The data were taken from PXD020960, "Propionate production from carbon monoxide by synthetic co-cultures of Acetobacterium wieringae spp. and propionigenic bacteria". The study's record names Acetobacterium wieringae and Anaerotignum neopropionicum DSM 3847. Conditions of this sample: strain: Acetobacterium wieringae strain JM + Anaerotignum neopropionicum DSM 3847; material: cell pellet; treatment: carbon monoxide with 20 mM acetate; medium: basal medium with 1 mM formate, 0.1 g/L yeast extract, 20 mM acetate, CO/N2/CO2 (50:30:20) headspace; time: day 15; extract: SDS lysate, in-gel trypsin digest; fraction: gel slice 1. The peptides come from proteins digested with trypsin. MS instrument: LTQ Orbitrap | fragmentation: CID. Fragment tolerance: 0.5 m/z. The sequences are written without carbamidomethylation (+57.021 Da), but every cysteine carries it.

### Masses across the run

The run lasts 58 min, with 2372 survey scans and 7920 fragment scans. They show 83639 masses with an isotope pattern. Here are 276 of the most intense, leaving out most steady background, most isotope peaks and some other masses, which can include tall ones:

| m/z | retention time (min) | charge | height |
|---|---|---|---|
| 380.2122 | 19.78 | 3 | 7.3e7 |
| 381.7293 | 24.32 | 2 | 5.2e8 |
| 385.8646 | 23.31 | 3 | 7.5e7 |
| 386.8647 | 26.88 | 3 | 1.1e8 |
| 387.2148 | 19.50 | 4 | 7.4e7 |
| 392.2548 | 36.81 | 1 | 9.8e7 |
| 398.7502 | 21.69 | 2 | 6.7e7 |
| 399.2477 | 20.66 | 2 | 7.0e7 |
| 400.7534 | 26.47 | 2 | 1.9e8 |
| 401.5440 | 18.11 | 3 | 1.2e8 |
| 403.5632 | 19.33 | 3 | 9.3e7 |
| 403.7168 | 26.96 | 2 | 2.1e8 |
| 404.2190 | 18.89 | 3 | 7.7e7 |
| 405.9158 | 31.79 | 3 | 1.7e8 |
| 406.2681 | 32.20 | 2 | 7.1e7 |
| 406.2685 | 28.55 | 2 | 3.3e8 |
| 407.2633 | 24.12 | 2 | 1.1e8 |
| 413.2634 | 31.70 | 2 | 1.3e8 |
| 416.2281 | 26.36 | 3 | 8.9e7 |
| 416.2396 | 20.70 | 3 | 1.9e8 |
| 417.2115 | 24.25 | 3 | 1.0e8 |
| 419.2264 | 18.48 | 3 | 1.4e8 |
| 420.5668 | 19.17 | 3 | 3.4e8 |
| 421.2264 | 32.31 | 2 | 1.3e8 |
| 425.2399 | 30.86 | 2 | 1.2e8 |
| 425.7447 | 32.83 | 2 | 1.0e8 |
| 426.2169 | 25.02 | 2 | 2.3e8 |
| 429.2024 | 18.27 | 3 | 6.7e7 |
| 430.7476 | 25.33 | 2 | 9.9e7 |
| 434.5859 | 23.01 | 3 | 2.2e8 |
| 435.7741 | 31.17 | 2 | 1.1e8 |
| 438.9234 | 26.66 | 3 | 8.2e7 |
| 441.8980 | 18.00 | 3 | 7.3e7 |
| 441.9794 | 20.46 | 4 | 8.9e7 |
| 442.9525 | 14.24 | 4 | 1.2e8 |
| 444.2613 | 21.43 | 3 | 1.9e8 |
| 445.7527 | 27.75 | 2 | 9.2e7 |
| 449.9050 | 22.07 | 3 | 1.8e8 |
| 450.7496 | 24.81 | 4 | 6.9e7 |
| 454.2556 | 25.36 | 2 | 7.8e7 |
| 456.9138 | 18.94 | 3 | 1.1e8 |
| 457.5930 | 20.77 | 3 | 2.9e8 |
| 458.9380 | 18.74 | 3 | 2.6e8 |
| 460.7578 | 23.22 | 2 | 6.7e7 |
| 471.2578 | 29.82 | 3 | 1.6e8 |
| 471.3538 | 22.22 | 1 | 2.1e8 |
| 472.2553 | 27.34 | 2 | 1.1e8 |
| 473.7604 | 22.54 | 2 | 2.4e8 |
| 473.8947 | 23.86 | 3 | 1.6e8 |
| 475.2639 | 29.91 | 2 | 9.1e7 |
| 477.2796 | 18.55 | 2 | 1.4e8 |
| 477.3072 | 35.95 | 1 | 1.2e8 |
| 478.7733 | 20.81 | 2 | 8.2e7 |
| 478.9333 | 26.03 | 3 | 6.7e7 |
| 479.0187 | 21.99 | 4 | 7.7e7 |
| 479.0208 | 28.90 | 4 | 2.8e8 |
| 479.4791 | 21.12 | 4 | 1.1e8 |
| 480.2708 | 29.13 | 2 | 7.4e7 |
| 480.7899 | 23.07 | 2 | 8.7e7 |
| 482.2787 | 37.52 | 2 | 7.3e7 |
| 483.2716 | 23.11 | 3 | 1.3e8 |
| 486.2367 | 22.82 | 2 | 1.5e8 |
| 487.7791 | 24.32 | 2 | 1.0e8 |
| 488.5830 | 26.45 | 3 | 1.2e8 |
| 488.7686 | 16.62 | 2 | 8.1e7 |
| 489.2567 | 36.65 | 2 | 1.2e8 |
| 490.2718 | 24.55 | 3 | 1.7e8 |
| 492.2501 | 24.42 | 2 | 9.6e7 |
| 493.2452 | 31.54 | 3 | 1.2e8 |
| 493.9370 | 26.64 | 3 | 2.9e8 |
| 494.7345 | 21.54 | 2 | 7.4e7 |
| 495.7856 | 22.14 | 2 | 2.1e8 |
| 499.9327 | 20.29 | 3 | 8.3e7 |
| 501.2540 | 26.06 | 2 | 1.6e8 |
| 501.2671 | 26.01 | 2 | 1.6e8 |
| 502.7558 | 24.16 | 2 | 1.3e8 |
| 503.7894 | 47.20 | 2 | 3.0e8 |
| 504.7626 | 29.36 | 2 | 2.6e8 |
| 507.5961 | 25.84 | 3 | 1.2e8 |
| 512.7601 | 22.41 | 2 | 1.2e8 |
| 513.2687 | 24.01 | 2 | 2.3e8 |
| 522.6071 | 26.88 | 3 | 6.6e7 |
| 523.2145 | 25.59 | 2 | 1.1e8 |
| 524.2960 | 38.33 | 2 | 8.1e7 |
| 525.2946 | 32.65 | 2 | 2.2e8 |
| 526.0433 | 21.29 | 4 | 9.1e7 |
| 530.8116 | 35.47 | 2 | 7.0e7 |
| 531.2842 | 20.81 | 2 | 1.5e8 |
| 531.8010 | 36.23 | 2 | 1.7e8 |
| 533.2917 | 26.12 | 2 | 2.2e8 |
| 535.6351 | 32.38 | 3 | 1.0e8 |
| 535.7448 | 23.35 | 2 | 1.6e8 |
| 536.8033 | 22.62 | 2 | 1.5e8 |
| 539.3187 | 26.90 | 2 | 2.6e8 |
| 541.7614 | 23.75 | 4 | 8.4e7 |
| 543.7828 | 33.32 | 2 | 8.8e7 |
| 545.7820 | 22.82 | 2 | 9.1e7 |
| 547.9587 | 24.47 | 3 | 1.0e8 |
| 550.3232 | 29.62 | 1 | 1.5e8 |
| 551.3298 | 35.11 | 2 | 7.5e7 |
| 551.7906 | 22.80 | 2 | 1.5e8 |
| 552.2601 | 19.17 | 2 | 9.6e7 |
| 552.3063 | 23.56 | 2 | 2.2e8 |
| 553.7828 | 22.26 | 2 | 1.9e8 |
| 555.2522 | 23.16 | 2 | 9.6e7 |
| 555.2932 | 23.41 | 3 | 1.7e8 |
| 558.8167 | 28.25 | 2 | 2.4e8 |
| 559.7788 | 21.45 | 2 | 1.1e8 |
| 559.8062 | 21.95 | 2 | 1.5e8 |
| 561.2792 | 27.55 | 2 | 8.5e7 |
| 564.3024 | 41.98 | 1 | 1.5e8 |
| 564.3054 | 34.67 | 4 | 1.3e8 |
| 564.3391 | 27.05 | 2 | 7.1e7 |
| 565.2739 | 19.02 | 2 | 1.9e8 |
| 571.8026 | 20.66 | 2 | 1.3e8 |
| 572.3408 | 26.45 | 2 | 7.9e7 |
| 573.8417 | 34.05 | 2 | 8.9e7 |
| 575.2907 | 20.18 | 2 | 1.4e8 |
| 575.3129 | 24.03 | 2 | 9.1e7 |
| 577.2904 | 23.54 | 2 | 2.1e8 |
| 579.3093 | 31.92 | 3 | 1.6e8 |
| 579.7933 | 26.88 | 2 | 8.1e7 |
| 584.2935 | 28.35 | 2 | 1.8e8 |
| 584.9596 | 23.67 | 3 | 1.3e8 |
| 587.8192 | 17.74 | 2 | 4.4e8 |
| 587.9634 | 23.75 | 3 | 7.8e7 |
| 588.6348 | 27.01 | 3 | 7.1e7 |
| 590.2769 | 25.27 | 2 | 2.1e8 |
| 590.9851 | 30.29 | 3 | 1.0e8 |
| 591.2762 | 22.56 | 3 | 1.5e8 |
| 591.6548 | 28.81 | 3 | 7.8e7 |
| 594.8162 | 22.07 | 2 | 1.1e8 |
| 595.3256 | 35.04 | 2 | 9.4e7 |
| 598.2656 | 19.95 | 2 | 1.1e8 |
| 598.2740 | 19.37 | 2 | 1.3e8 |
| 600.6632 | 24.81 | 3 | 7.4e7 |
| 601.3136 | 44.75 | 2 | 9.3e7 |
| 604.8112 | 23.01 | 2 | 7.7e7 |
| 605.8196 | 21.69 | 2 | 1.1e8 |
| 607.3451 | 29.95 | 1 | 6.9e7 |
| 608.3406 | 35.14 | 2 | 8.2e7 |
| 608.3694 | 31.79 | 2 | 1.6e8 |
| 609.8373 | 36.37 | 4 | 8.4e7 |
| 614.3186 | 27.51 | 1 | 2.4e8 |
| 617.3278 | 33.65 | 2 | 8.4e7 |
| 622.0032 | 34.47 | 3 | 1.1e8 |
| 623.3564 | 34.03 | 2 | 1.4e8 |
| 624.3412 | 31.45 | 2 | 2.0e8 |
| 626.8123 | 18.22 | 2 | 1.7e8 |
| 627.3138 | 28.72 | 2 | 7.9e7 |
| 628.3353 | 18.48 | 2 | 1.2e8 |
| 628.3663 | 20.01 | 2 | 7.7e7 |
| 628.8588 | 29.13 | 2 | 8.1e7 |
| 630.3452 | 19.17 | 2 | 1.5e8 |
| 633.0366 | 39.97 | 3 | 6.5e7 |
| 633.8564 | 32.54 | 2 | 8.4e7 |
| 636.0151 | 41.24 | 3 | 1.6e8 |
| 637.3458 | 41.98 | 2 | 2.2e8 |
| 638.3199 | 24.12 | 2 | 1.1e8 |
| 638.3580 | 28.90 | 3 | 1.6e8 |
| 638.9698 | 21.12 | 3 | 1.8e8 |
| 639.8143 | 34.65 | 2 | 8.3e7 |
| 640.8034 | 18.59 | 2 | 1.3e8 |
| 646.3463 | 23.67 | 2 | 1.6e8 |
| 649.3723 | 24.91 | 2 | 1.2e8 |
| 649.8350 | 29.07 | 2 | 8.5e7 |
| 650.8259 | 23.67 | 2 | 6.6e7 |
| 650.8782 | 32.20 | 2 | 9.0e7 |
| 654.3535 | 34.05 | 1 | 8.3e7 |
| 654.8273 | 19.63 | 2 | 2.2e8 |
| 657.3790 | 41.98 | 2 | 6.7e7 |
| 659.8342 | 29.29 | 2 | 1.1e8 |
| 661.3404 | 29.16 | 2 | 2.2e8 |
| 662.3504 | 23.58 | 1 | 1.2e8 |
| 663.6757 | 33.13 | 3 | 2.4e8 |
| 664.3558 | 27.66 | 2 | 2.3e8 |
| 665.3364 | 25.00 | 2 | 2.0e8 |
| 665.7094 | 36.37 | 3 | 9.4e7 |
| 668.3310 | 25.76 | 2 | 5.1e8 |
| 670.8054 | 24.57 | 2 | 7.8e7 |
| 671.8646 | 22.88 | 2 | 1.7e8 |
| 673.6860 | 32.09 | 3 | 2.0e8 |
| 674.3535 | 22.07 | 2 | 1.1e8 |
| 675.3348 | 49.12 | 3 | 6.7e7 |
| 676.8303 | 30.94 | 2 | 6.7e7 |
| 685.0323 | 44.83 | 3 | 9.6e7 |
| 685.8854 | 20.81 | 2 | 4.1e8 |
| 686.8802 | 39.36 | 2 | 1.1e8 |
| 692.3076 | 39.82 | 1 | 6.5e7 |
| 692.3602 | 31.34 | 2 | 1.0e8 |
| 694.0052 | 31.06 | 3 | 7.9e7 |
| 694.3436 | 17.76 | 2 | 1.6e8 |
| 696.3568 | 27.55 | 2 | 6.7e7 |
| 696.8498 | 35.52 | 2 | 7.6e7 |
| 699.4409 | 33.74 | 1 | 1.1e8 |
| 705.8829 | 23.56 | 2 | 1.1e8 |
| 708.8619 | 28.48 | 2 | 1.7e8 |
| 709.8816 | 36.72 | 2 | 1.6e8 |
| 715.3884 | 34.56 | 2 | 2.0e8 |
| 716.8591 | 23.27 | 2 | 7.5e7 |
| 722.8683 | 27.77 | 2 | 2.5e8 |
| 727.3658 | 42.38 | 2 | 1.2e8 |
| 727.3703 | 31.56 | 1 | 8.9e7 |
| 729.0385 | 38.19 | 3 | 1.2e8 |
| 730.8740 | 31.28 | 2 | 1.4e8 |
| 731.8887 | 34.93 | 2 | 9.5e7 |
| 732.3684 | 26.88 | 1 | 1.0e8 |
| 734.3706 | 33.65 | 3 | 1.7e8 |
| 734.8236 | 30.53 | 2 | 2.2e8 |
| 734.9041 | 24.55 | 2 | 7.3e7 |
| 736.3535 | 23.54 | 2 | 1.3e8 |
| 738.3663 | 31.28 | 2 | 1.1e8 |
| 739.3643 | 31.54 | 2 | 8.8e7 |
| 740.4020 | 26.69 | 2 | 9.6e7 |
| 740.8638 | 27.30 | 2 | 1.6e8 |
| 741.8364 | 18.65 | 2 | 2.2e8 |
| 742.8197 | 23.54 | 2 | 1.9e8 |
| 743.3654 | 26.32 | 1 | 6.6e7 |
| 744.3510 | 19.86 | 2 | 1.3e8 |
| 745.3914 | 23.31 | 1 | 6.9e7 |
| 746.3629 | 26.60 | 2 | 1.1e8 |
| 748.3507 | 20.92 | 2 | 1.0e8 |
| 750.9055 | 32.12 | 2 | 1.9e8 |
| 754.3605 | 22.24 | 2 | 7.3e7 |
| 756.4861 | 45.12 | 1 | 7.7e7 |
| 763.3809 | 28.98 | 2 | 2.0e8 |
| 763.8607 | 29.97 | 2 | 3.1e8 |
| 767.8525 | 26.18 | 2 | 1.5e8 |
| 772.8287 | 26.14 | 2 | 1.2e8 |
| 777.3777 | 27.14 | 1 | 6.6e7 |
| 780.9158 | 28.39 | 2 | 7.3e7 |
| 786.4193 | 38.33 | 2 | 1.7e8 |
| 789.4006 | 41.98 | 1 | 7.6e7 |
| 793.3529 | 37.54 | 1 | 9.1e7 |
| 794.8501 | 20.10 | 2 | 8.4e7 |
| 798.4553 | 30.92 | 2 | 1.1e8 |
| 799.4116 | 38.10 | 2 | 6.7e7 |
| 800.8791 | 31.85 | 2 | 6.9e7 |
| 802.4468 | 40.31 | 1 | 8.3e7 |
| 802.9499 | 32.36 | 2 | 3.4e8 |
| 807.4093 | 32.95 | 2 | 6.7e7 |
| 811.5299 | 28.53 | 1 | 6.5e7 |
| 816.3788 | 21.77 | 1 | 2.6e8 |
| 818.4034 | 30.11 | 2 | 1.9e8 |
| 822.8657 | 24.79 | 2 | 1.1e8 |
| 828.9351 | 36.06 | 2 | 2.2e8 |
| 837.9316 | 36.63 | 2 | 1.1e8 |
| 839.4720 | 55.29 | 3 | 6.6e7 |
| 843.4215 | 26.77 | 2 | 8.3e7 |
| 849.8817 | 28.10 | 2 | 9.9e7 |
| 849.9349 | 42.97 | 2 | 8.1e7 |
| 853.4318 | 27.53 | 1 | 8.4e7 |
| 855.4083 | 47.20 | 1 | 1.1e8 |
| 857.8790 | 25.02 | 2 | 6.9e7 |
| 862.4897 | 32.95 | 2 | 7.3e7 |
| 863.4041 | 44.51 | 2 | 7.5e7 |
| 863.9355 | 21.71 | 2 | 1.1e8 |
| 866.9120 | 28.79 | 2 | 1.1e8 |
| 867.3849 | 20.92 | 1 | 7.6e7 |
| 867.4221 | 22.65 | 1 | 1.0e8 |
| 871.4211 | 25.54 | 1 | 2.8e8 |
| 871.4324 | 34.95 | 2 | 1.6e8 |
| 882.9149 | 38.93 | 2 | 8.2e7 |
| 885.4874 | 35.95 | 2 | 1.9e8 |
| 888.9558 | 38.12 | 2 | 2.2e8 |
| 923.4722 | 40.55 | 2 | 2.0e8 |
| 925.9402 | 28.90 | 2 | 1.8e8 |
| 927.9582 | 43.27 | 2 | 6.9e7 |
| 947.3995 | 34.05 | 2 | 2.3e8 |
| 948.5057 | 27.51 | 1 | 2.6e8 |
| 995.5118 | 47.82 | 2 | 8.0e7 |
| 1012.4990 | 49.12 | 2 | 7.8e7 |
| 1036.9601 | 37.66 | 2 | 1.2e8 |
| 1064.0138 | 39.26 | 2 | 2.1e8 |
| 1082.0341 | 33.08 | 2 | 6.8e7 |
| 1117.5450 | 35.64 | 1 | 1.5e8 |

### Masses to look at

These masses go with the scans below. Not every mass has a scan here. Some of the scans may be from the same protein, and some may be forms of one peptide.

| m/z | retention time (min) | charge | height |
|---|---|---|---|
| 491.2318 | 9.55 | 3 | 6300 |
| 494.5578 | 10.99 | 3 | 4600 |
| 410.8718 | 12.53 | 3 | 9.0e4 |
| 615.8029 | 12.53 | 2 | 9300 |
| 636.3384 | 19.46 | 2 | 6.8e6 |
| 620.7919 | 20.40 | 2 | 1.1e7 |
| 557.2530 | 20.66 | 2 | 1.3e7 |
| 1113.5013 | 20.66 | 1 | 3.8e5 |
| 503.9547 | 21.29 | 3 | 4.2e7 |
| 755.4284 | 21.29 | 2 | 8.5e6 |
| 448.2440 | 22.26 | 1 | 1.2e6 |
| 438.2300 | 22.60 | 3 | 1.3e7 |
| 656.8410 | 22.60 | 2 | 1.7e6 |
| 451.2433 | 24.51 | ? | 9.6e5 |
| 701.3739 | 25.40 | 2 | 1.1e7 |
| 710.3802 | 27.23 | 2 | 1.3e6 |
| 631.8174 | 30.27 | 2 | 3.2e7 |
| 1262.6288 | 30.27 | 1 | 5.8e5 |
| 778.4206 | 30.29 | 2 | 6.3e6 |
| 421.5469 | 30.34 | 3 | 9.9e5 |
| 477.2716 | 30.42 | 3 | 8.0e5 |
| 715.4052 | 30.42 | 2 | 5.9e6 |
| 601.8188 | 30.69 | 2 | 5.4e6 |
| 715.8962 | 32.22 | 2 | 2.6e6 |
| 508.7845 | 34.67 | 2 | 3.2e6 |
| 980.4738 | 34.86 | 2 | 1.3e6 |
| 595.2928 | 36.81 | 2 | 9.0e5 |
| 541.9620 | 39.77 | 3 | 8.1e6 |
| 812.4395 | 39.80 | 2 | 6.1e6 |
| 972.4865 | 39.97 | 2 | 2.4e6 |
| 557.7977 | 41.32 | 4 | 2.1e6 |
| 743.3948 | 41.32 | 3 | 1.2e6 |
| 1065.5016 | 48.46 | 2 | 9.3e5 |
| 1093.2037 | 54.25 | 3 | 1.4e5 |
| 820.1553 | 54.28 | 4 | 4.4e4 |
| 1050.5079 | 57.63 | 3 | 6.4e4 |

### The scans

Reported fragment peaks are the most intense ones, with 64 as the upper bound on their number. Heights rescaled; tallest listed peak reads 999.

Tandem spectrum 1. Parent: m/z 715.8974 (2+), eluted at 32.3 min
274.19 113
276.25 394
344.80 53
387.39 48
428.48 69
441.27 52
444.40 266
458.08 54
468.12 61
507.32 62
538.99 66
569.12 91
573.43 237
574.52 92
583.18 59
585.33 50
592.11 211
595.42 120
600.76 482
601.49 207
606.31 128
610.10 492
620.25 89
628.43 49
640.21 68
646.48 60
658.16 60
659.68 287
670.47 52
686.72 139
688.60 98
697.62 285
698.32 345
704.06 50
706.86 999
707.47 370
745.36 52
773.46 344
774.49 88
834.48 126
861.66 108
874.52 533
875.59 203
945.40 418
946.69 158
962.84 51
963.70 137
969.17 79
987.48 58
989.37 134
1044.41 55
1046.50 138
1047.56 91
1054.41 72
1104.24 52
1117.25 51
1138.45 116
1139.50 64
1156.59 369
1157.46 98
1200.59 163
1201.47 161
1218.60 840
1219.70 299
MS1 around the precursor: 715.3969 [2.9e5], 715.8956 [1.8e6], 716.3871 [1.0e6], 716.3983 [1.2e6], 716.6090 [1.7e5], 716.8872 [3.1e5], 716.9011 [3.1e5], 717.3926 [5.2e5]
Matched peaks:
- 274.19: y2+
- 444.40: y4+
- 573.43: y5+
- 773.46: y7+
- 874.52: y8+
- 945.40: y9+
- 1046.50: y10+
- 1218.60: y12+
- 610.10: y12++
- 659.68: y13++
- 658.16: b7+
- 745.36: b8+
- 987.48: b10+
- 1044.41: b11+
- 1200.59: y12-H2O+
- 468.12: b5-H2O+
- 640.21: b7-H2O+
- 706.86: prec-H2O++
- 574.52: y5+ isotope
- 774.49: y7+ isotope
- 875.59: y8+ isotope
- 1047.56: y10+ isotope
- 1219.70: y12+ isotope
Call: IVN[+0.9840]GTATSLEGIVR (prob. 0.90)
Protein: Methyl-accepting chemotaxis protein PctB (pctB, A0A136WFJ3, Anaerotignum neopropionicum)

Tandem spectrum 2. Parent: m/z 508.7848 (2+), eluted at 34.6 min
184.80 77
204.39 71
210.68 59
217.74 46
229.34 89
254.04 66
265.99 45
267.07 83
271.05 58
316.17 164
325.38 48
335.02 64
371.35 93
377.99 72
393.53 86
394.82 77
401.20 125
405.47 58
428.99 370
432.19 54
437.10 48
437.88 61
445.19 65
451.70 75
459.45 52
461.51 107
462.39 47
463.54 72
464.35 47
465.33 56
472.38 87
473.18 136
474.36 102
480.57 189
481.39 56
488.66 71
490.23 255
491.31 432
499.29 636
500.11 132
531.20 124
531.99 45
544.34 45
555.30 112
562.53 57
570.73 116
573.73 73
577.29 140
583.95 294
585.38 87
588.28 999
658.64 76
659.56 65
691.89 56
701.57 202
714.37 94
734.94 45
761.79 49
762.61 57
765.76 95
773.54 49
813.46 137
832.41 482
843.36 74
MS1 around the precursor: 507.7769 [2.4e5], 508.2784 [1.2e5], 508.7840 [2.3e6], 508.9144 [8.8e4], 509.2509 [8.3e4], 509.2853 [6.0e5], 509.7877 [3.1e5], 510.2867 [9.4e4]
Matched peaks:
- 491.31: y5+
- 588.28: y6+
- 832.41: y8+
- 316.17: b3+
- 714.37: b7+
- 813.46: b8+
- 401.20: a4+
- 555.30: a6+
- 473.18: y9++ or y5-H2O+
- 499.29: prec-H2O++
Call: ALMIPGMVGK (prob. 0.99)
Protein: FMN-binding glutamate synthase family protein (FXB42_14360, A0A5D0WJH8, Acetobacterium wieringae)

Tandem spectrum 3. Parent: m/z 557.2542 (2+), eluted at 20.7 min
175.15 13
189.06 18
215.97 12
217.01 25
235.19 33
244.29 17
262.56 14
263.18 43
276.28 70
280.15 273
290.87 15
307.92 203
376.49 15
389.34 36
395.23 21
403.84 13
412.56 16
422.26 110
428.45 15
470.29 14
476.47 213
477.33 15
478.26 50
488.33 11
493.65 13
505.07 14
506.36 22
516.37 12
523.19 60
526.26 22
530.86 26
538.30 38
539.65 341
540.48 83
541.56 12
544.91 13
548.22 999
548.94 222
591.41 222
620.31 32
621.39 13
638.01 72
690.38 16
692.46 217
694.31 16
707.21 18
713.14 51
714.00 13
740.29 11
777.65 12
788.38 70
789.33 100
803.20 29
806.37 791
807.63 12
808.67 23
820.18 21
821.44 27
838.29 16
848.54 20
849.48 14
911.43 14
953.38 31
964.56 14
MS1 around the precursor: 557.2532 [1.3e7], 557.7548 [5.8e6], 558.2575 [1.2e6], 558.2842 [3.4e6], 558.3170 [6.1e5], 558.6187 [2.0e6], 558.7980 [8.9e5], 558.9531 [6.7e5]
Matched peaks:
- 276.28: y2+
- 389.34: y3+
- 476.47: y4+
- 591.41: y5+
- 692.46: y6+
- 806.37: y7+
- 953.38: y8+
- 307.92: b2+
- 422.26: b3+
- 523.19: b4+
- 788.38: y7-H2O+
- 789.33: y7-NH3+
- 506.36: b4-NH3+
- 620.31: b5-H2O+
- 821.44: b7-NH3+
- 280.15: a2+
- 548.22: prec-H2O++
- 477.33: y4+ isotope
- 621.39: b5-H2O+ isotope
Call: CFNTDSITR (prob. 0.99)
Protein: FMN-binding glutamate synthase family protein (FXB42_14360, A0A5D0WJH8, Acetobacterium wieringae)

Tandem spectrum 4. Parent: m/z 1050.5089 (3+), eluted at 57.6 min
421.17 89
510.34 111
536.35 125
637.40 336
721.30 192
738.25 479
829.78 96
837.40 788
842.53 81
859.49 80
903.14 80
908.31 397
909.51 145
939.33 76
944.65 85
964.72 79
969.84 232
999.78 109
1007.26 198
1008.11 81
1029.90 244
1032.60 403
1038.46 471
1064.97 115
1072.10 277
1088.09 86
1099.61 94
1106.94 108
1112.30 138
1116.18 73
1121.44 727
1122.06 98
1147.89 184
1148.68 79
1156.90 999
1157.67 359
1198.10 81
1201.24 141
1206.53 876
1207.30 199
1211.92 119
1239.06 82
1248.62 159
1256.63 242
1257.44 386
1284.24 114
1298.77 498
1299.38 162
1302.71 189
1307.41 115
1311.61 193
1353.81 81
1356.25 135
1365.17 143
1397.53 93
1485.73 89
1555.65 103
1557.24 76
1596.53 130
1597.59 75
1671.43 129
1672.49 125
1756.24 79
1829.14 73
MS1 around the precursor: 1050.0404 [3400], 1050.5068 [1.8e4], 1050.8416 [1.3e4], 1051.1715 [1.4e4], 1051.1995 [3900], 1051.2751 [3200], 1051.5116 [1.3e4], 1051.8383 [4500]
Matched peaks:
- 421.17: y3+
- 536.35: y4+
- 637.40: y5+
- 738.25: y6+
- 837.40: y7+
- 908.31: y8+
- 969.84: y18++
- 1311.61: y25++
- 1099.61: b11+
- 1072.10: b21++
- 1121.44: b22++
- 1156.90: b23++
- 1206.53: b24++
- 1257.44: b25++
- 1307.41: b26++
- 1365.17: b27++
- 721.30: y6-NH3+
- 510.34: b5-H2O+
- 1298.77: b26-H2O++
- 1356.25: b27-H2O++
- 1007.26: y9+ or b20++
- 1302.71: y25-H2O++ or y12-H2O+
Call: ILAETPDTNGSLGCAISEAIEVAVTTDNCK (prob. 0.90)
Protein: tryptophan synthase (FXB42_14395, A0A5D0WHX1, Acetobacterium wieringae)

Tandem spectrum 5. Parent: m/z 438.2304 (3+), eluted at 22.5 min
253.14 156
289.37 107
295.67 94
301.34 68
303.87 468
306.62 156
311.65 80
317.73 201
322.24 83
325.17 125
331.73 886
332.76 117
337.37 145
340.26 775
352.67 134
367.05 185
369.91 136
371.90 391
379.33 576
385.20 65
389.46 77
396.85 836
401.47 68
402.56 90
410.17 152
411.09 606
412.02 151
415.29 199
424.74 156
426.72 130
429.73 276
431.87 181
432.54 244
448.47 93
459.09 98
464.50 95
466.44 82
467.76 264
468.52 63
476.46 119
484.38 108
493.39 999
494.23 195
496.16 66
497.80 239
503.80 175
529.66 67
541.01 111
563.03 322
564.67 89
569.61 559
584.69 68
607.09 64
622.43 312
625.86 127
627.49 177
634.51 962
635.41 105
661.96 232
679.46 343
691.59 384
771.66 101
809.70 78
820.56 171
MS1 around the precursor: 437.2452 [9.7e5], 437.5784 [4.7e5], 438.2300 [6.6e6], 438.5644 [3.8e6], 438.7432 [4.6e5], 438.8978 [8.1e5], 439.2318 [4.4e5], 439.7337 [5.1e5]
Matched peaks:
- 322.24: y2+
- 379.33: y3+
- 493.39: y4+
- 622.43: y5+
- 679.46: y6+
- 340.26: y6++
- 396.85: y7++
- 634.51: b7+
- 317.73: b7++
- 691.59: b8+
- 820.56: b9+
- 411.09: b9++
- 467.76: b10++
- 432.54: prec-H2O+++
- 494.23: y4+ isotope
- 635.41: b7+ isotope
Call: GAHVVGIGENGFR (prob. 0.99)
Protein: 2,3-diketo-L-gulonate-binding periplasmic protein YiaO (yiaO_4, A0A136WDE6, Anaerotignum neopropionicum)

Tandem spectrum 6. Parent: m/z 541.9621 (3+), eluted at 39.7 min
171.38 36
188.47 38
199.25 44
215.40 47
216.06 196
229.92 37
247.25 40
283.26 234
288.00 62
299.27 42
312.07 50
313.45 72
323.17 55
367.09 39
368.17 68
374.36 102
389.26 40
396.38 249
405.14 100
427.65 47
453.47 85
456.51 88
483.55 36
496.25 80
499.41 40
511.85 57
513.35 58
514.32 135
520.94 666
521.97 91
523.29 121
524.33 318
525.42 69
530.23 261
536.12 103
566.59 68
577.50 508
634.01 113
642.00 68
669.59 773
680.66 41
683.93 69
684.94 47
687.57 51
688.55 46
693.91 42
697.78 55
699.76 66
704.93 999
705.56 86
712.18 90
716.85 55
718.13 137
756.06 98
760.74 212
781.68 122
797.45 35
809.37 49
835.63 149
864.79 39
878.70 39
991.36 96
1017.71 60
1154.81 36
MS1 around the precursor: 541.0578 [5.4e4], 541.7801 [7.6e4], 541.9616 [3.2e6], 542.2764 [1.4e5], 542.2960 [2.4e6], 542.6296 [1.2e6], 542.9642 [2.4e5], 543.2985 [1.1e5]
Matched peaks:
- 389.26: y3+
- 797.45: y7+
- 456.51: y8++
- 520.94: y9++
- 577.50: y10++
- 634.01: y11++
- 669.59: y12++
- 704.93: y13++
- 216.06: b2+
- 514.32: b10++
- 809.37: b8-H2O+
- 405.14: b8-H2O++
- 536.12: prec-H2O+++
Call: NTAALIENSLHAIEK (prob. 0.99)
Protein: Methyl-accepting chemotaxis protein PctB (pctB, A0A136WFJ3, Anaerotignum neopropionicum)

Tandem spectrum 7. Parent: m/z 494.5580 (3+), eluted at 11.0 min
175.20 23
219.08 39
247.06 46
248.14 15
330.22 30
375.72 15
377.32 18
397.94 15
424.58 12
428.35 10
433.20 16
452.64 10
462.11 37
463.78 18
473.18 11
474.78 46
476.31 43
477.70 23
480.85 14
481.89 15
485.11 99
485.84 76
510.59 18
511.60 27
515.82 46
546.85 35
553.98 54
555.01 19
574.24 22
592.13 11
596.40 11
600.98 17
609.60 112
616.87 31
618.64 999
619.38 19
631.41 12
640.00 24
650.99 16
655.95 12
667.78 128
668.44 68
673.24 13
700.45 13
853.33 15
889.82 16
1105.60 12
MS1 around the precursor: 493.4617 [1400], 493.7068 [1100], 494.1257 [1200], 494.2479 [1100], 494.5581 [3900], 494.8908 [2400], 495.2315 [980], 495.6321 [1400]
Matched peaks:
- 175.20: y1+
- 618.64: y10++
- 667.78: y11++
- 609.60: y10-H2O++
Call: FVENQDRTDSDR (prob. 0.99)
Protein: Chemotaxis protein CheW (FXB42_01900, A0A5D0WWM1, Acetobacterium wieringae)

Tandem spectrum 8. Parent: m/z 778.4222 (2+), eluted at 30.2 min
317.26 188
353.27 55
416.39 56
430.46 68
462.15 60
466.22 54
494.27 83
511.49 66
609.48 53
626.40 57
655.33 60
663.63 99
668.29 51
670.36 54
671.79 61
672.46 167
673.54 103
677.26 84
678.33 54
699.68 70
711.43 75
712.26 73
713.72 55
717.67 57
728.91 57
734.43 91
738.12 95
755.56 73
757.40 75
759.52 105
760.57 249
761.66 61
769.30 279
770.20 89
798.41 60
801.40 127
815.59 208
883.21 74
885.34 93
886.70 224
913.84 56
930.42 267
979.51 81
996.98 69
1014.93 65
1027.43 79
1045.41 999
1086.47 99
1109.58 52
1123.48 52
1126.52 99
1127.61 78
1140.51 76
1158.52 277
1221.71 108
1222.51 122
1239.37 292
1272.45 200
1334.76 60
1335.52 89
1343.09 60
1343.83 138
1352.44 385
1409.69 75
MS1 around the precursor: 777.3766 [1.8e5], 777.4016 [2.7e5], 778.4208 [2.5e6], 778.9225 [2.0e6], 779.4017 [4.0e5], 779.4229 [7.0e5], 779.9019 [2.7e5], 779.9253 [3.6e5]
Matched peaks:
- 317.26: y3+
- 430.46: y4+
- 801.40: y7+
- 930.42: y8+
- 1045.41: y9+
- 1158.52: y10+
- 1272.45: y11+
- 1343.83: y12+
- 672.46: y12++
- 728.91: y13++
- 626.40: b6+
- 883.21: b8+
- 1126.52: b10+
- 1239.37: b11+
- 1352.44: b12+
- 1409.69: b13+
- 655.33: y6-H2O+
- 1027.43: y9-H2O+
- 1140.51: y10-H2O+
- 494.27: b5-NH3+
- 979.51: b9-H2O+
- 1109.58: b10-NH3+
- 1221.71: b11-H2O+
- 1222.51: b11-NH3+
- 1334.76: b12-H2O+
- 1335.52: b12-NH3+
- 769.30: prec-H2O++
- 1127.61: b10+ isotope
Call: VLANLDEQNEILGK (prob. 0.99)
Protein: Chemotaxis protein CheW (FXB42_01900, A0A5D0WWM1, Acetobacterium wieringae)

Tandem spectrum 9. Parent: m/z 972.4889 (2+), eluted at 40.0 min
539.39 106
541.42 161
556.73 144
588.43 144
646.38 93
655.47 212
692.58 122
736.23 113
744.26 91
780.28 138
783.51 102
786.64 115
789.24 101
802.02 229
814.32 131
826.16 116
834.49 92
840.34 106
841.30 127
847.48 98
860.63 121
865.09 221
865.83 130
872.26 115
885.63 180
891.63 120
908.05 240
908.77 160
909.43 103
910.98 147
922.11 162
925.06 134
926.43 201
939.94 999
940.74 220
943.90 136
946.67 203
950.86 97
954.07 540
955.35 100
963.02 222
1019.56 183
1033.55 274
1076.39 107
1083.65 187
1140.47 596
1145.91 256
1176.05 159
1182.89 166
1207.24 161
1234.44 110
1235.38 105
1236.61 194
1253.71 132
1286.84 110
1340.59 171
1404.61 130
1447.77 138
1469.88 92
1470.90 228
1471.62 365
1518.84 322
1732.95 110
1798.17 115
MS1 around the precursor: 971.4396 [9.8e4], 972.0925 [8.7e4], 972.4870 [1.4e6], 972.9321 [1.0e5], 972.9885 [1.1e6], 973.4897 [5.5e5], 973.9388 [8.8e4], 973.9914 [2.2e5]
Matched peaks:
- 946.67: y8+
- 1033.55: y9+
- 1471.62: y13-NH3+
- 780.28: b8-H2O+
Call: GIGVEVNELSPEAIEEMK (prob. 0.55) or MATSVNSATSTSTLSSLSAK (prob. 0.15)
More than one sequence is compatible with the scan.
Protein: 2,3-diketo-L-gulonate-binding periplasmic protein YiaO (yiaO_4, A0A136WDE6, Anaerotignum neopropionicum), if the peptide is right

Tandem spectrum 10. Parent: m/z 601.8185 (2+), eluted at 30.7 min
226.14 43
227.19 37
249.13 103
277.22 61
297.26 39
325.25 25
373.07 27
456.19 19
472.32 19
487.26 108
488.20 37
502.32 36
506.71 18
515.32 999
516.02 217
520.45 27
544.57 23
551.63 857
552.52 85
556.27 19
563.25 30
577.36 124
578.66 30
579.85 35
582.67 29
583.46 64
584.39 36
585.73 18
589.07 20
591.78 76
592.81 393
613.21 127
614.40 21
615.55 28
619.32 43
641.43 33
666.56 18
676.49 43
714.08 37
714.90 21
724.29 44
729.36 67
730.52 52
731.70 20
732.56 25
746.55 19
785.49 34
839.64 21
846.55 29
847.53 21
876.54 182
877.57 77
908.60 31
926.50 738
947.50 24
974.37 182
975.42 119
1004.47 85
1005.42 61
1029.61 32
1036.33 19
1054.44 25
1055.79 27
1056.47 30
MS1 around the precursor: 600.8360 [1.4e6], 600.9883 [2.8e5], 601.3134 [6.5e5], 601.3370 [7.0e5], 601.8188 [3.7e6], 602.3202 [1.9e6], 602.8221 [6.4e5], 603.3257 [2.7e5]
Matched peaks:
- 926.50: y8+
- 277.22: b2+
- 1056.47: b9+
- 908.60: y8-H2O+
- 249.13: a2+
- 592.81: prec-H2O++
Call: YLSDYTTLVK (prob. 0.95)
Protein: Methyl-accepting chemotaxis protein PctB (pctB, A0A136WFJ3, Anaerotignum neopropionicum)

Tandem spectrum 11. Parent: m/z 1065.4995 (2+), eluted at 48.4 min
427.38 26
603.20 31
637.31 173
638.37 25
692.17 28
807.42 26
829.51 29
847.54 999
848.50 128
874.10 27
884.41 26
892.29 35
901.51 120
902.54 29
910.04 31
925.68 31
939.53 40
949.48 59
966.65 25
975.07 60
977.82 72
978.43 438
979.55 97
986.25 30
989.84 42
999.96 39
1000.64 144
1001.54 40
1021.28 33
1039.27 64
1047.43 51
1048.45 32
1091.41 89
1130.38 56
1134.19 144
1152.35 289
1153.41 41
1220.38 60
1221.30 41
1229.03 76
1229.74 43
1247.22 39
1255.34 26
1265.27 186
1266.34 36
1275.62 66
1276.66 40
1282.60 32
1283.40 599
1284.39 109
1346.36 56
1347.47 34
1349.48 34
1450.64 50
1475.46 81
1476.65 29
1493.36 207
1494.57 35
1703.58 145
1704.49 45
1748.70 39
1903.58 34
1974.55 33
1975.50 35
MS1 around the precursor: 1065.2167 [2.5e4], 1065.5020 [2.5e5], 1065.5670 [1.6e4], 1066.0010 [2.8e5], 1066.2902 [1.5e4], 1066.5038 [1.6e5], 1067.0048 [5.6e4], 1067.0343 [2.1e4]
Matched peaks:
- 1130.38: y10+
- 901.51: b9+
- 1000.64: b10+
- 1275.62: b13+
- 1475.46: b15+
- 1748.70: b17+
- 637.31: y5-H2O+
- 884.41: b9-NH3+
- 638.37: y5-H2O+ isotope
- 902.54: b9+ isotope
- 1001.54: b10+ isotope
- 1276.66: b13+ isotope
- 1476.65: b15+ isotope
Call: GKDGLSDEVVAGFAECIEAY (prob. 0.80)
Protein: ATP synthase subunit alpha (atpA_2, A0A1F2PFK5, Acetobacterium wieringae), if the peptide is right

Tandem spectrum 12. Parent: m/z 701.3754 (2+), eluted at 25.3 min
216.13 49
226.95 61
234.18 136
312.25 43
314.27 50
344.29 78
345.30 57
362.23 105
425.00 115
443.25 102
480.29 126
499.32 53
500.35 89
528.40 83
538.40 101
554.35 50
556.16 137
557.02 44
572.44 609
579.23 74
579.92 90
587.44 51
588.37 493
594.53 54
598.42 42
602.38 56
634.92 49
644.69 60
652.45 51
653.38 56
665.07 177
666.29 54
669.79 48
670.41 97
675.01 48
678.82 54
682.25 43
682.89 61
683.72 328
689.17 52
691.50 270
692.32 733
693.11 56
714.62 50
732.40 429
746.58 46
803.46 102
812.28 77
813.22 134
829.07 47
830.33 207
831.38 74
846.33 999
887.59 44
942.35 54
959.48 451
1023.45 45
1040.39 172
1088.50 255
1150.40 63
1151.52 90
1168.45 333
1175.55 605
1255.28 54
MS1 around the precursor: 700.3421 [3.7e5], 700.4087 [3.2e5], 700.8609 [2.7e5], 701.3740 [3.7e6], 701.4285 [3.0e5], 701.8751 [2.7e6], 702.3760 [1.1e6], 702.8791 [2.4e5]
Matched peaks:
- 234.18: y2+
- 362.23: y3+
- 572.44: y5+
- 732.40: y6+
- 846.33: y7+
- 959.48: y8+
- 480.29: y8++
- 1088.50: y9+
- 1175.55: y10+
- 588.37: y10++
- 314.27: b3+
- 443.25: b4+
- 556.16: b5+
- 670.41: b6+
- 830.33: b7+
- 1040.39: b9+
- 1168.45: b10+
- 216.13: y2-H2O+
- 344.29: y3-H2O+
- 554.35: y5-H2O+
- 538.40: b5-H2O+
- 652.45: b6-H2O+
- 653.38: b6-NH3+
- 812.28: b7-H2O+
- 813.22: b7-NH3+
- 1023.45: b9-NH3+
- 1151.52: b10-NH3+
- 528.40: a5+
- 692.32: prec-H2O++
- 557.02: b5+ isotope
- 831.38: b7+ isotope
Call: LLSEINCPIQSK (prob. 0.99)
Protein: Chemotaxis protein CheW (FXB42_01900, A0A5D0WWM1, Acetobacterium wieringae)

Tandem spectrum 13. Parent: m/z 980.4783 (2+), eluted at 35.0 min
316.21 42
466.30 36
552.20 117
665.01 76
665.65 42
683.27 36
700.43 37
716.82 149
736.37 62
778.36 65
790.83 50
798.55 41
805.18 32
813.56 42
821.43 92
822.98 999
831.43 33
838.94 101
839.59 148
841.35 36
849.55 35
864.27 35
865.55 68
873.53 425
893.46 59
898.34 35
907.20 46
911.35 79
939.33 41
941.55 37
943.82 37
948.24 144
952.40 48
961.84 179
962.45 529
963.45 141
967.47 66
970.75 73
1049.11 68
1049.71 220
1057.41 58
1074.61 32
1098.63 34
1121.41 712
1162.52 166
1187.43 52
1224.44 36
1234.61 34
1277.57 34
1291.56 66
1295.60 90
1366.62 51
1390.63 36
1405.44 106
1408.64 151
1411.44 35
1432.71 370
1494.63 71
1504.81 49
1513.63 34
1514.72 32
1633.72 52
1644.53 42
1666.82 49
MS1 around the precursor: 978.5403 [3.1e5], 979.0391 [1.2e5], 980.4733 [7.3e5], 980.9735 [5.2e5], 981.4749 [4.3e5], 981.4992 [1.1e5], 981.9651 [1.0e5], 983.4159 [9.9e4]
Matched peaks:
- 552.20: y4+
- 736.37: y6+
- 962.45: y8+
- 1049.71: y9+
- 1162.52: y10+
- 1291.56: y11+
- 1405.44: y12+
- 1504.81: y13+
- 1633.72: y14+
- 911.35: b9+
- 1224.44: b12+
- 1295.60: b13+
- 1408.64: b14+
- 1666.82: b16+
- 893.46: b9-H2O+
- 1277.57: b13-H2O+
- 1390.63: b14-H2O+
- 963.45: y8+ isotope
Call: GIGVEVNELSPEAIEEM[+15.9949]K (prob. 0.99)
Protein: 2,3-diketo-L-gulonate-binding periplasmic protein YiaO (yiaO_4, A0A136WDE6, Anaerotignum neopropionicum)

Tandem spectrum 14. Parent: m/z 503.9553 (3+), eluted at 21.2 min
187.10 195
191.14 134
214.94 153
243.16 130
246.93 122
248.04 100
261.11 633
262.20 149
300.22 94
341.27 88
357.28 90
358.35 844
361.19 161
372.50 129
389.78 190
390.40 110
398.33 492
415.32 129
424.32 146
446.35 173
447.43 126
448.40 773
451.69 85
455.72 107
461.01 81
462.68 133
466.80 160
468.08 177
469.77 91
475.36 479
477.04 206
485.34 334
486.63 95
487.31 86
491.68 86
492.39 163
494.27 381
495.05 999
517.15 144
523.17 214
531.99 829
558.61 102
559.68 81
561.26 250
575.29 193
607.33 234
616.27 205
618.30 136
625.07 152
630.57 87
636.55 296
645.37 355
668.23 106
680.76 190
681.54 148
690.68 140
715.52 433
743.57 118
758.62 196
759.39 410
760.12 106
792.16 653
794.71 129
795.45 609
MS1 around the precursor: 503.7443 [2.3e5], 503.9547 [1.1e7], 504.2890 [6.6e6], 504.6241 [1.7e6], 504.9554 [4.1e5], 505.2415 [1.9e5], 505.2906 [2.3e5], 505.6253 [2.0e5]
Matched peaks:
- 361.19: y3+
- 448.40: y4+
- 561.26: y5+
- 618.30: y6+
- 715.52: y7+
- 358.35: y7++
- 415.32: y8++
- 341.27: b7++
- 795.45: b8+
- 398.33: b8++
- 531.99: b11++
- 575.29: b12++
- 625.07: b13++
- 475.36: b10++ or y14+++
Call: SGIRPAVNPGISVSR (prob. 0.99)
Protein: ATP synthase subunit alpha (atpA_2, A0A1F2PFK5, Acetobacterium wieringae)

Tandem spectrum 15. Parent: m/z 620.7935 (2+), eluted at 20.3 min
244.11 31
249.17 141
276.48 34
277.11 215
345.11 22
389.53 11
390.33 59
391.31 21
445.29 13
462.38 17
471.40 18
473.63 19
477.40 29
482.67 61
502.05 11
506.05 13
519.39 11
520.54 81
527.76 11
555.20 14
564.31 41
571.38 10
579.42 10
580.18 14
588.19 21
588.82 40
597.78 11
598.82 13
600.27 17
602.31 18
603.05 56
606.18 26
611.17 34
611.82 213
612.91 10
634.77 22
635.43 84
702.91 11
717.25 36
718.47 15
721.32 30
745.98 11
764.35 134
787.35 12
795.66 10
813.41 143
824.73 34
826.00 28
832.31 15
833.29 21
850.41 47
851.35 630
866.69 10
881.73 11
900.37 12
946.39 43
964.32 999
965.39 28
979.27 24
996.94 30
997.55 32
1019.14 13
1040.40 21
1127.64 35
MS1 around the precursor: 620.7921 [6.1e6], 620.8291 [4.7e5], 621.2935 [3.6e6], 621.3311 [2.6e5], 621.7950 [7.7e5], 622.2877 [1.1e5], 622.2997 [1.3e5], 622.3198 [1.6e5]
Matched peaks:
- 244.11: y2+
- 520.54: y4+
- 635.43: y5+
- 764.35: y6+
- 851.35: y7+
- 964.32: y8+
- 482.67: y8++
- 1127.64: y9+
- 564.31: y9++
- 277.11: b2+
- 390.33: b3+
- 477.40: b4+
- 606.18: b5+
- 721.32: b6+
- 850.41: b7+
- 997.55: b8+
- 946.39: y8-H2O+
- 588.19: b5-H2O+
- 249.17: a2+
- 611.82: prec-H2O++
- 965.39: y8+ isotope
Call: IYLSEDEM[+15.9949]PK (prob. 0.99)
Protein: tryptophan synthase (FXB42_14395, A0A5D0WHX1, Acetobacterium wieringae)

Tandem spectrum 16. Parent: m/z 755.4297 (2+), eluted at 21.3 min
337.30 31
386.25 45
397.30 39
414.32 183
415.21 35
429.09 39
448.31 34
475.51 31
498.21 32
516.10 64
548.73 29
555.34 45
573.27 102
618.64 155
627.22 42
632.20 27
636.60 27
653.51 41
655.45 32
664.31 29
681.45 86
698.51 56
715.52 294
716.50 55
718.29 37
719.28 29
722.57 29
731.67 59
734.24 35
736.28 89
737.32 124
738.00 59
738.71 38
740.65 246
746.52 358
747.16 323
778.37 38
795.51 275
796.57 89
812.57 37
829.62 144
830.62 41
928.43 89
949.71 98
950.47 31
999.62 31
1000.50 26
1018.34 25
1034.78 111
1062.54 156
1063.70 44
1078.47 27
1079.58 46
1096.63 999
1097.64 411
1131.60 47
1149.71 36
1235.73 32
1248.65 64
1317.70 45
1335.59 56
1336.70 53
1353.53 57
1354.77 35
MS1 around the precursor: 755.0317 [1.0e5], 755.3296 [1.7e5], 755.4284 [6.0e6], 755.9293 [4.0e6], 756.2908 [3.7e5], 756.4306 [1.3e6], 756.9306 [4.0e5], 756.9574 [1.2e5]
The same neutral mass as scan 14, at another charge and at about the same time. Shared peaks include scan 14's b8+, y4+ and y7+.
Matched peaks:
- 448.31: y4+
- 715.52: y7+
- 829.62: y8+
- 928.43: y9+
- 999.62: y10+
- 1096.63: y11+
- 414.32: b4+
- 681.45: b7+
- 795.51: b8+
- 949.71: b10+
- 1062.54: b11+
- 1149.71: b12+
- 1248.65: b13+
- 698.51: y7-NH3+
- 812.57: y8-NH3+
- 1079.58: y11-NH3+
- 1235.73: y12-NH3+
- 397.30: b4-NH3+
- 664.31: b7-NH3+
- 778.37: b8-NH3+
- 1131.60: b12-H2O+
- 1317.70: b14-H2O+
- 386.25: a4+
- 653.51: a7+
- 746.52: prec-H2O++
- 415.21: b4+ isotope
- 716.50: y7+ isotope
- 796.57: b8+ isotope
- 830.62: y8+ isotope
- 1063.70: b11+ isotope
- 1097.64: y11+ isotope
Call: SGIRPAVNPGISVSR (prob. 0.99)
Protein: ATP synthase subunit alpha (atpA_2, A0A1F2PFK5, Acetobacterium wieringae)

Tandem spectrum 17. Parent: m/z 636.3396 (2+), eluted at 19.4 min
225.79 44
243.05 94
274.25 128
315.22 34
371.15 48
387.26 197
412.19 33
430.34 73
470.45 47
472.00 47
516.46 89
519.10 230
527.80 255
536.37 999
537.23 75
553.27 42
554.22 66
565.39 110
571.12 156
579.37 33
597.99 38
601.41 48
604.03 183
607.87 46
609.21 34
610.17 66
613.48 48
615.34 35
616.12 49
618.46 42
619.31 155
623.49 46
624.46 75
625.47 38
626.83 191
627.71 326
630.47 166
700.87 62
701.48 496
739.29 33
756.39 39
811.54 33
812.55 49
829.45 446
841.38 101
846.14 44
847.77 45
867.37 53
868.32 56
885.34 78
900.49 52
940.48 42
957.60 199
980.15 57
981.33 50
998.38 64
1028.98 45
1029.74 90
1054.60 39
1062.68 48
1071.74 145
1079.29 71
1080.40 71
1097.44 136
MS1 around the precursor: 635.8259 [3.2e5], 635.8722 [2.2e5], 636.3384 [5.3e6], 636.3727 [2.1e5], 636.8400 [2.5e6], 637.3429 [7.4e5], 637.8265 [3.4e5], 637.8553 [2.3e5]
Matched peaks:
- 274.25: y2+
- 387.26: y3+
- 516.46: y4+
- 630.47: y5+
- 701.48: y6+
- 829.45: y7+
- 957.60: y8+
- 1071.74: y9+
- 536.37: y9++
- 315.22: b3+
- 571.12: b5+
- 756.39: b7+
- 885.34: b8+
- 1097.44: b10+
- 613.48: y5-NH3+
- 811.54: y7-H2O+
- 812.55: y7-NH3+
- 940.48: y8-NH3+
- 1054.60: y9-NH3+
- 553.27: b5-H2O+
- 554.22: b5-NH3+
- 624.46: b6-H2O+
- 867.37: b8-H2O+
- 627.71: prec-H2O++
Call: SINQQANEIVR (prob. 0.99)
Protein: Methyl-accepting chemotaxis protein PctB (pctB, A0A136WFJ3, Anaerotignum neopropionicum)

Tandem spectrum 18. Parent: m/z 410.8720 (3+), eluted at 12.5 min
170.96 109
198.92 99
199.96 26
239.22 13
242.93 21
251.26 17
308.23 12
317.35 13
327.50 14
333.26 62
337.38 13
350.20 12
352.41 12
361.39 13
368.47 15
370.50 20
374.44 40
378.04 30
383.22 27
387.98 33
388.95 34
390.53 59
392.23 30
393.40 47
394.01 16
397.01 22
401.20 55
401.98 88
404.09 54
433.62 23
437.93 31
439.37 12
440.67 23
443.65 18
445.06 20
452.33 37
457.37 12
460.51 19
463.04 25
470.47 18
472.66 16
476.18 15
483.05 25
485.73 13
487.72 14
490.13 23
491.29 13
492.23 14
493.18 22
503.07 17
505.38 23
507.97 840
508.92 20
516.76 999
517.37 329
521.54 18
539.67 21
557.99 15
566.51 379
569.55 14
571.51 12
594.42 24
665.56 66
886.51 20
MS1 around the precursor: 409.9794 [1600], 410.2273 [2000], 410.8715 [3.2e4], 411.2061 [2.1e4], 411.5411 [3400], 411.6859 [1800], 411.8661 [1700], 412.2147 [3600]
Matched peaks:
- 665.56: y5+
- 333.26: y5++
- 401.98: y6++
- 452.33: y7++
- 516.76: y8++
- 397.01: b7++
- 507.97: y8-H2O++
- 566.51: y9++ or b5+
Call: VVETHPEYEK (prob. 0.95)
Protein: Glutamate dehydrogenase (gdh, A0A136WBS5, Anaerotignum neopropionicum)

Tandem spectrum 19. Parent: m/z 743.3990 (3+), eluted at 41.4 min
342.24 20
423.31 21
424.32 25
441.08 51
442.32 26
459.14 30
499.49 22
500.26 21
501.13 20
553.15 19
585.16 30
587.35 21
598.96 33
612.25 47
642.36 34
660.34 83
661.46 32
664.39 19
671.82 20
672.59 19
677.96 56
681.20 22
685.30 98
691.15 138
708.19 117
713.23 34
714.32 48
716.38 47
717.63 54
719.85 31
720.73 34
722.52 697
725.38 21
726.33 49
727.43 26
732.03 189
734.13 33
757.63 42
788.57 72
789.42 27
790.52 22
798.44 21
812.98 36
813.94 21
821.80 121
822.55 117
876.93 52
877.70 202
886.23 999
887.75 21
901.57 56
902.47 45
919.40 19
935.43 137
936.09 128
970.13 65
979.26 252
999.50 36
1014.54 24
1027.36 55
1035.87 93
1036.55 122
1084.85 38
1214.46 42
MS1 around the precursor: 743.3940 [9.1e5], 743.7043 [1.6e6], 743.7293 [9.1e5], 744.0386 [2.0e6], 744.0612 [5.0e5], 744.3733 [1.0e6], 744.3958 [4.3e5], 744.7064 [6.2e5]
Matched peaks:
- 660.34: y5+
- 788.57: y6+
- 901.57: y7+
- 1014.54: y8+
- 886.23: b7+
- 999.50: b8+
- 1214.46: b10+
- 661.46: y5+ isotope
- 789.42: y6+ isotope
Call: M[+15.9949]NLRPEEISQIIKNEIER (prob. 0.90)
Protein: ATP synthase subunit alpha (atpA_2, A0A1F2PFK5, Acetobacterium wieringae)

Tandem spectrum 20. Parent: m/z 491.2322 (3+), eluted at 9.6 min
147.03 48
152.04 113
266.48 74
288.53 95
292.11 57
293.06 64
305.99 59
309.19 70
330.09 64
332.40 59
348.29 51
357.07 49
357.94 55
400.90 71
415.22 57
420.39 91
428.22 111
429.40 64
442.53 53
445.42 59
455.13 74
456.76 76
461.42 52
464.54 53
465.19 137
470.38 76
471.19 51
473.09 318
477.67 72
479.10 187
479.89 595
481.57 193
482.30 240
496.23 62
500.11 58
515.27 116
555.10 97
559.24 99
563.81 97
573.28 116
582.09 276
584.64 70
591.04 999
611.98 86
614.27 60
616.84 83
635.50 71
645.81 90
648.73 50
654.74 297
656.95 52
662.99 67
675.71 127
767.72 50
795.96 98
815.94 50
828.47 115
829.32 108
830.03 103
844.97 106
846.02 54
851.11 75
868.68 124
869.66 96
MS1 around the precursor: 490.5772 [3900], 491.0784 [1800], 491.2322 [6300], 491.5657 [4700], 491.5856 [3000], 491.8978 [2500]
Matched peaks:
- 147.03: y1+
- 428.22: y4+
- 515.27: y5+
- 591.04: y11++
- 292.11: b2+
- 455.13: b3+
- 479.10: b8++
- 645.81: y12-H2O++
Call: YKYEGTNTSGSHK (prob. 0.98)
Protein: tryptophan synthase (FXB42_14395, A0A5D0WHX1, Acetobacterium wieringae)

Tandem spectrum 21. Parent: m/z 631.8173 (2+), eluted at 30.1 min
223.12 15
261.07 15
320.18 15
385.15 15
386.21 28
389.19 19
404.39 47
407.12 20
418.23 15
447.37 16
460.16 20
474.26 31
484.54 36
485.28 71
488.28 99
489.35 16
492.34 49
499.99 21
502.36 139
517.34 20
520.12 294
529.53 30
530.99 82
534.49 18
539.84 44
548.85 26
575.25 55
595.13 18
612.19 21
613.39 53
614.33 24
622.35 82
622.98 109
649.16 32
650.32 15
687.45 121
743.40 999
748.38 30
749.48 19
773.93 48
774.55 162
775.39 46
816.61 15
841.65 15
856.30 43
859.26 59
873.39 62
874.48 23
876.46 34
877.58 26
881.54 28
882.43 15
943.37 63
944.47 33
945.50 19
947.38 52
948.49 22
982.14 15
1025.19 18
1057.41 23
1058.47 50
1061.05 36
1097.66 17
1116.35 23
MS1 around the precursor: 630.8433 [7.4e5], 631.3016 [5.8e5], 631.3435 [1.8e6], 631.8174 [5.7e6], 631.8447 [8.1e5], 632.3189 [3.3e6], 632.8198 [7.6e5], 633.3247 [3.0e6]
Matched peaks:
- 517.34: y4+
- 743.40: y6+
- 856.30: y7+
- 943.37: y8+
- 1058.47: y9+
- 520.12: b5+
- 859.26: b8+
- 1116.35: b10+
- 386.21: y3-H2O+
- 502.36: b5-H2O+
- 622.98: prec-H2O++
- 944.47: y8+ isotope
Call: GFDSLPEIEQK (prob. 0.99)
Protein: tryptophan synthase (FXB42_14395, A0A5D0WHX1, Acetobacterium wieringae)

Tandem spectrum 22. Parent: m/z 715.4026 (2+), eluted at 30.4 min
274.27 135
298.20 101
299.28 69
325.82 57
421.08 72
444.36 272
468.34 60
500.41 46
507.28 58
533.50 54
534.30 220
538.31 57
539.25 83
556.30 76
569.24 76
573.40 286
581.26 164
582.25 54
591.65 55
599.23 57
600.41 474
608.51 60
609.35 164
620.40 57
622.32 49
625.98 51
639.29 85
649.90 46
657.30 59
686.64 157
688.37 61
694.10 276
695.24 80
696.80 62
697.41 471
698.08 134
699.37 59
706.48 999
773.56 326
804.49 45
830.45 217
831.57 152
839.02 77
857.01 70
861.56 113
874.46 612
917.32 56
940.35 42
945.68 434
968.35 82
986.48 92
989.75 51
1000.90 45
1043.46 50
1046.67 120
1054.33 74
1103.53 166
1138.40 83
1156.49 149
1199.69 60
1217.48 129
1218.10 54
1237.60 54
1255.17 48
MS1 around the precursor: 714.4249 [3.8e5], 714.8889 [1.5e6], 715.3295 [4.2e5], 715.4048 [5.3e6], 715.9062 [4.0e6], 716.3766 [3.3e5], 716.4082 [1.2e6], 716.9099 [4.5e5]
Compared with scan 1, the neutral mass is about 0.99 Da lighter. Recurring here: scan 1's y2+, y4+, y5+, y7+, y8+, y9+ and y10+.
Matched peaks:
- 274.27: y2+
- 444.36: y4+
- 573.40: y5+
- 686.64: y6+
- 773.56: y7+
- 874.46: y8+
- 945.68: y9+
- 1046.67: y10+
- 1103.53: y11+
- 1217.48: y12+
- 609.35: y12++
- 657.30: b7+
- 986.48: b10+
- 1043.46: b11+
- 1156.49: b12+
- 1199.69: y12-H2O+
- 600.41: y12-H2O++
- 468.34: b5-NH3+
- 538.31: b6-H2O+
- 539.25: b6-NH3+
- 639.29: b7-H2O+
- 1237.60: b13-H2O+
- 706.48: prec-H2O++
Call: IVNGTATSLEGIVR (prob. 0.99)
Protein: Methyl-accepting chemotaxis protein PctB (pctB, A0A136WFJ3, Anaerotignum neopropionicum)

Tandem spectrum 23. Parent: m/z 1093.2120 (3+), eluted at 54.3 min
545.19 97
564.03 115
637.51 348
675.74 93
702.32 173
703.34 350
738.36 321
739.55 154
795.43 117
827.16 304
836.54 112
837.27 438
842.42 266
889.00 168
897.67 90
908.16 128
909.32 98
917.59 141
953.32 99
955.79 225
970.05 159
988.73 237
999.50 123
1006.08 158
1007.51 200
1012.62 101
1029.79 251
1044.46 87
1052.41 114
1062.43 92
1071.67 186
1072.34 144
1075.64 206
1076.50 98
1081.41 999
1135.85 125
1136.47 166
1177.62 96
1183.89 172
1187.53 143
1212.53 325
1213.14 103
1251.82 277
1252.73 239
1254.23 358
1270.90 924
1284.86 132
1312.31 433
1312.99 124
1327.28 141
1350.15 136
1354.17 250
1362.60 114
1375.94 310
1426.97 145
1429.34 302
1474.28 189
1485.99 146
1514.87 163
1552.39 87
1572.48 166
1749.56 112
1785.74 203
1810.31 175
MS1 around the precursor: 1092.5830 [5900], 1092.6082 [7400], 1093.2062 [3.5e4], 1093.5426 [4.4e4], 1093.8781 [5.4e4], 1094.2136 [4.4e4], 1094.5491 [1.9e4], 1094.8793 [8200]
Against scan 4, the neutral mass is about 128.11 Da heavier. The peaks in common include scan 4's y5+, y6+ and y7+. Shifted by that mass, divided by the ion's charge: that scan's b24++ to 1270.90 (b25++ here), b27++ to 1429.34 (b28++ here).
Matched peaks:
- 637.51: y5+
- 738.36: y6+
- 837.27: y7+
- 1007.51: y9+
- 1136.47: y10+
- 1426.97: y27++
- 1071.67: b21++
- 1270.90: b25++
- 1429.34: b28++
- 1254.23: y24-H2O++
- 1006.08: b20-H2O++
- 1212.53: b24-H2O++ or b24-NH3++
- 1362.60: y26++ or b27-H2O++
- 739.55: y6+ isotope
Call: KILAETPDTNGSLGCAISEAIEVAVTTDNCK (prob. 0.90)
Protein: tryptophan synthase (FXB42_14395, A0A5D0WHX1, Acetobacterium wieringae)

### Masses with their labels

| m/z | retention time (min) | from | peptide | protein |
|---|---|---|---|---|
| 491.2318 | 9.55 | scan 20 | YKYEGTNTSGSHK | tryptophan synthase (A0A5D0WHX1) |
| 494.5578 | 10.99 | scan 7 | FVENQDRTDSDR | Chemotaxis protein CheW (A0A5D0WWM1) |
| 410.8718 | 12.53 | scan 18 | VVETHPEYEK | gdh |
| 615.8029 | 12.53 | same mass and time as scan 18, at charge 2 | VVETHPEYEK | gdh |
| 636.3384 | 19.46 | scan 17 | SINQQANEIVR | pctB |
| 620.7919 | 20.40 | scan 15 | IYLSEDEM[+15.9949]PK | tryptophan synthase (A0A5D0WHX1) |
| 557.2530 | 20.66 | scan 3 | CFNTDSITR | FMN-binding glutamate synthase family protein (A0A5D0WJH8) |
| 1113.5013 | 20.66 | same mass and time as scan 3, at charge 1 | CFNTDSITR | FMN-binding glutamate synthase family protein (A0A5D0WJH8) |
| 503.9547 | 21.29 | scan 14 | SGIRPAVNPGISVSR | ATP synthase subunit alpha (A0A1F2PFK5) |
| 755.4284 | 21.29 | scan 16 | SGIRPAVNPGISVSR | ATP synthase subunit alpha (A0A1F2PFK5) |
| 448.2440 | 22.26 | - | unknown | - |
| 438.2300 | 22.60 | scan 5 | GAHVVGIGENGFR | 2,3-diketo-L-gulonate-binding periplasmic protein YiaO (A0A136WDE6) |
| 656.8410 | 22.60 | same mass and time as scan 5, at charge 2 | GAHVVGIGENGFR | 2,3-diketo-L-gulonate-binding periplasmic protein YiaO (A0A136WDE6) |
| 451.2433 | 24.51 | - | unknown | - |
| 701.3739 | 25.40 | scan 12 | LLSEINCPIQSK | Chemotaxis protein CheW (A0A5D0WWM1) |
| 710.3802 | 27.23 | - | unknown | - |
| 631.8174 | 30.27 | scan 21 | GFDSLPEIEQK | tryptophan synthase (A0A5D0WHX1) |
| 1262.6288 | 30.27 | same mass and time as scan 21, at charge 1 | GFDSLPEIEQK | tryptophan synthase (A0A5D0WHX1) |
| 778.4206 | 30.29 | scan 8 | VLANLDEQNEILGK | Chemotaxis protein CheW (A0A5D0WWM1) |
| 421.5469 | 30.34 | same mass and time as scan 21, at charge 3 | GFDSLPEIEQK | tryptophan synthase (A0A5D0WHX1) |
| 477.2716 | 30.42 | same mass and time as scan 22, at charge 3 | IVNGTATSLEGIVR | pctB |
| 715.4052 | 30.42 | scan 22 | IVNGTATSLEGIVR | pctB |
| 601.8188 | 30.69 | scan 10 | YLSDYTTLVK | pctB |
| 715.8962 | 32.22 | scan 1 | IVN[+0.9840]GTATSLEGIVR | pctB |
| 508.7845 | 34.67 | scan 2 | ALMIPGMVGK | FMN-binding glutamate synthase family protein (A0A5D0WJH8) |
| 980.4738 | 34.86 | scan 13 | GIGVEVNELSPEAIEEM[+15.9949]K | 2,3-diketo-L-gulonate-binding periplasmic protein YiaO (A0A136WDE6) |
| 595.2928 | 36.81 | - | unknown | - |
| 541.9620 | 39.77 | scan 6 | NTAALIENSLHAIEK | pctB |
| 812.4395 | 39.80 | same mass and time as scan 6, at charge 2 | NTAALIENSLHAIEK | pctB |
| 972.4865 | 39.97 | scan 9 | GIGVEVNELSPEAIEEMK (uncertain) | 2,3-diketo-L-gulonate-binding periplasmic protein YiaO (A0A136WDE6), if the peptide is right |
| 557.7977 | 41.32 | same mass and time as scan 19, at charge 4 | M[+15.9949]NLRPEEISQIIKNEIER | ATP synthase subunit alpha (A0A1F2PFK5) |
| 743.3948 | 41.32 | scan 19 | M[+15.9949]NLRPEEISQIIKNEIER | ATP synthase subunit alpha (A0A1F2PFK5) |
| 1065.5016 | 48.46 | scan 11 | GKDGLSDEVVAGFAECIEAY (uncertain) | ATP synthase subunit alpha (A0A1F2PFK5), if the peptide is right |
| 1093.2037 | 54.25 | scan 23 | KILAETPDTNGSLGCAISEAIEVAVTTDNCK | tryptophan synthase (A0A5D0WHX1) |
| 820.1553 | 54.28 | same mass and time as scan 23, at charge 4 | KILAETPDTNGSLGCAISEAIEVAVTTDNCK | tryptophan synthase (A0A5D0WHX1) |
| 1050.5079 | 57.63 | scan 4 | ILAETPDTNGSLGCAISEAIEVAVTTDNCK | tryptophan synthase (A0A5D0WHX1) |

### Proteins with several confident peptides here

- Scans 1, 6, 10, 17 and 22: 4 peptides of Methyl-accepting chemotaxis protein PctB (pctB, A0A136WFJ3, Anaerotignum neopropionicum). These scans cover residues 38-48, 61-70, 569-583 and 587-600 of its 717 residues.
- Scans 2 and 3: 2 peptides of FMN-binding glutamate synthase family protein (FXB42_14360, A0A5D0WJH8, Acetobacterium wieringae). These scans cover residues 409-418 and 489-497 of its 530 residues.
- Scans 4, 15, 20, 21 and 23: 5 peptides of tryptophan synthase (FXB42_14395, A0A5D0WHX1, Acetobacterium wieringae). These scans cover residues 8-17, 103-115, 197-227 and 447-457 of its 457 residues.
- Scans 5 and 13: 2 peptides of 2,3-diketo-L-gulonate-binding periplasmic protein YiaO (yiaO_4, A0A136WDE6, Anaerotignum neopropionicum). These scans cover residues 157-169 and 305-322 of its 349 residues. Scan 9 may belong here too.
- Scans 7, 8 and 12: 3 peptides of Chemotaxis protein CheW (FXB42_01900, A0A5D0WWM1, Acetobacterium wieringae). These scans cover residues 23-34, 104-115 and 144-157 of its 844 residues.
- Scans 14, 16 and 19: 2 peptides of ATP synthase subunit alpha (atpA_2, A0A1F2PFK5, Acetobacterium wieringae). These scans cover residues 1-18 and 349-363 of its 502 residues. Scan 11 may belong here too.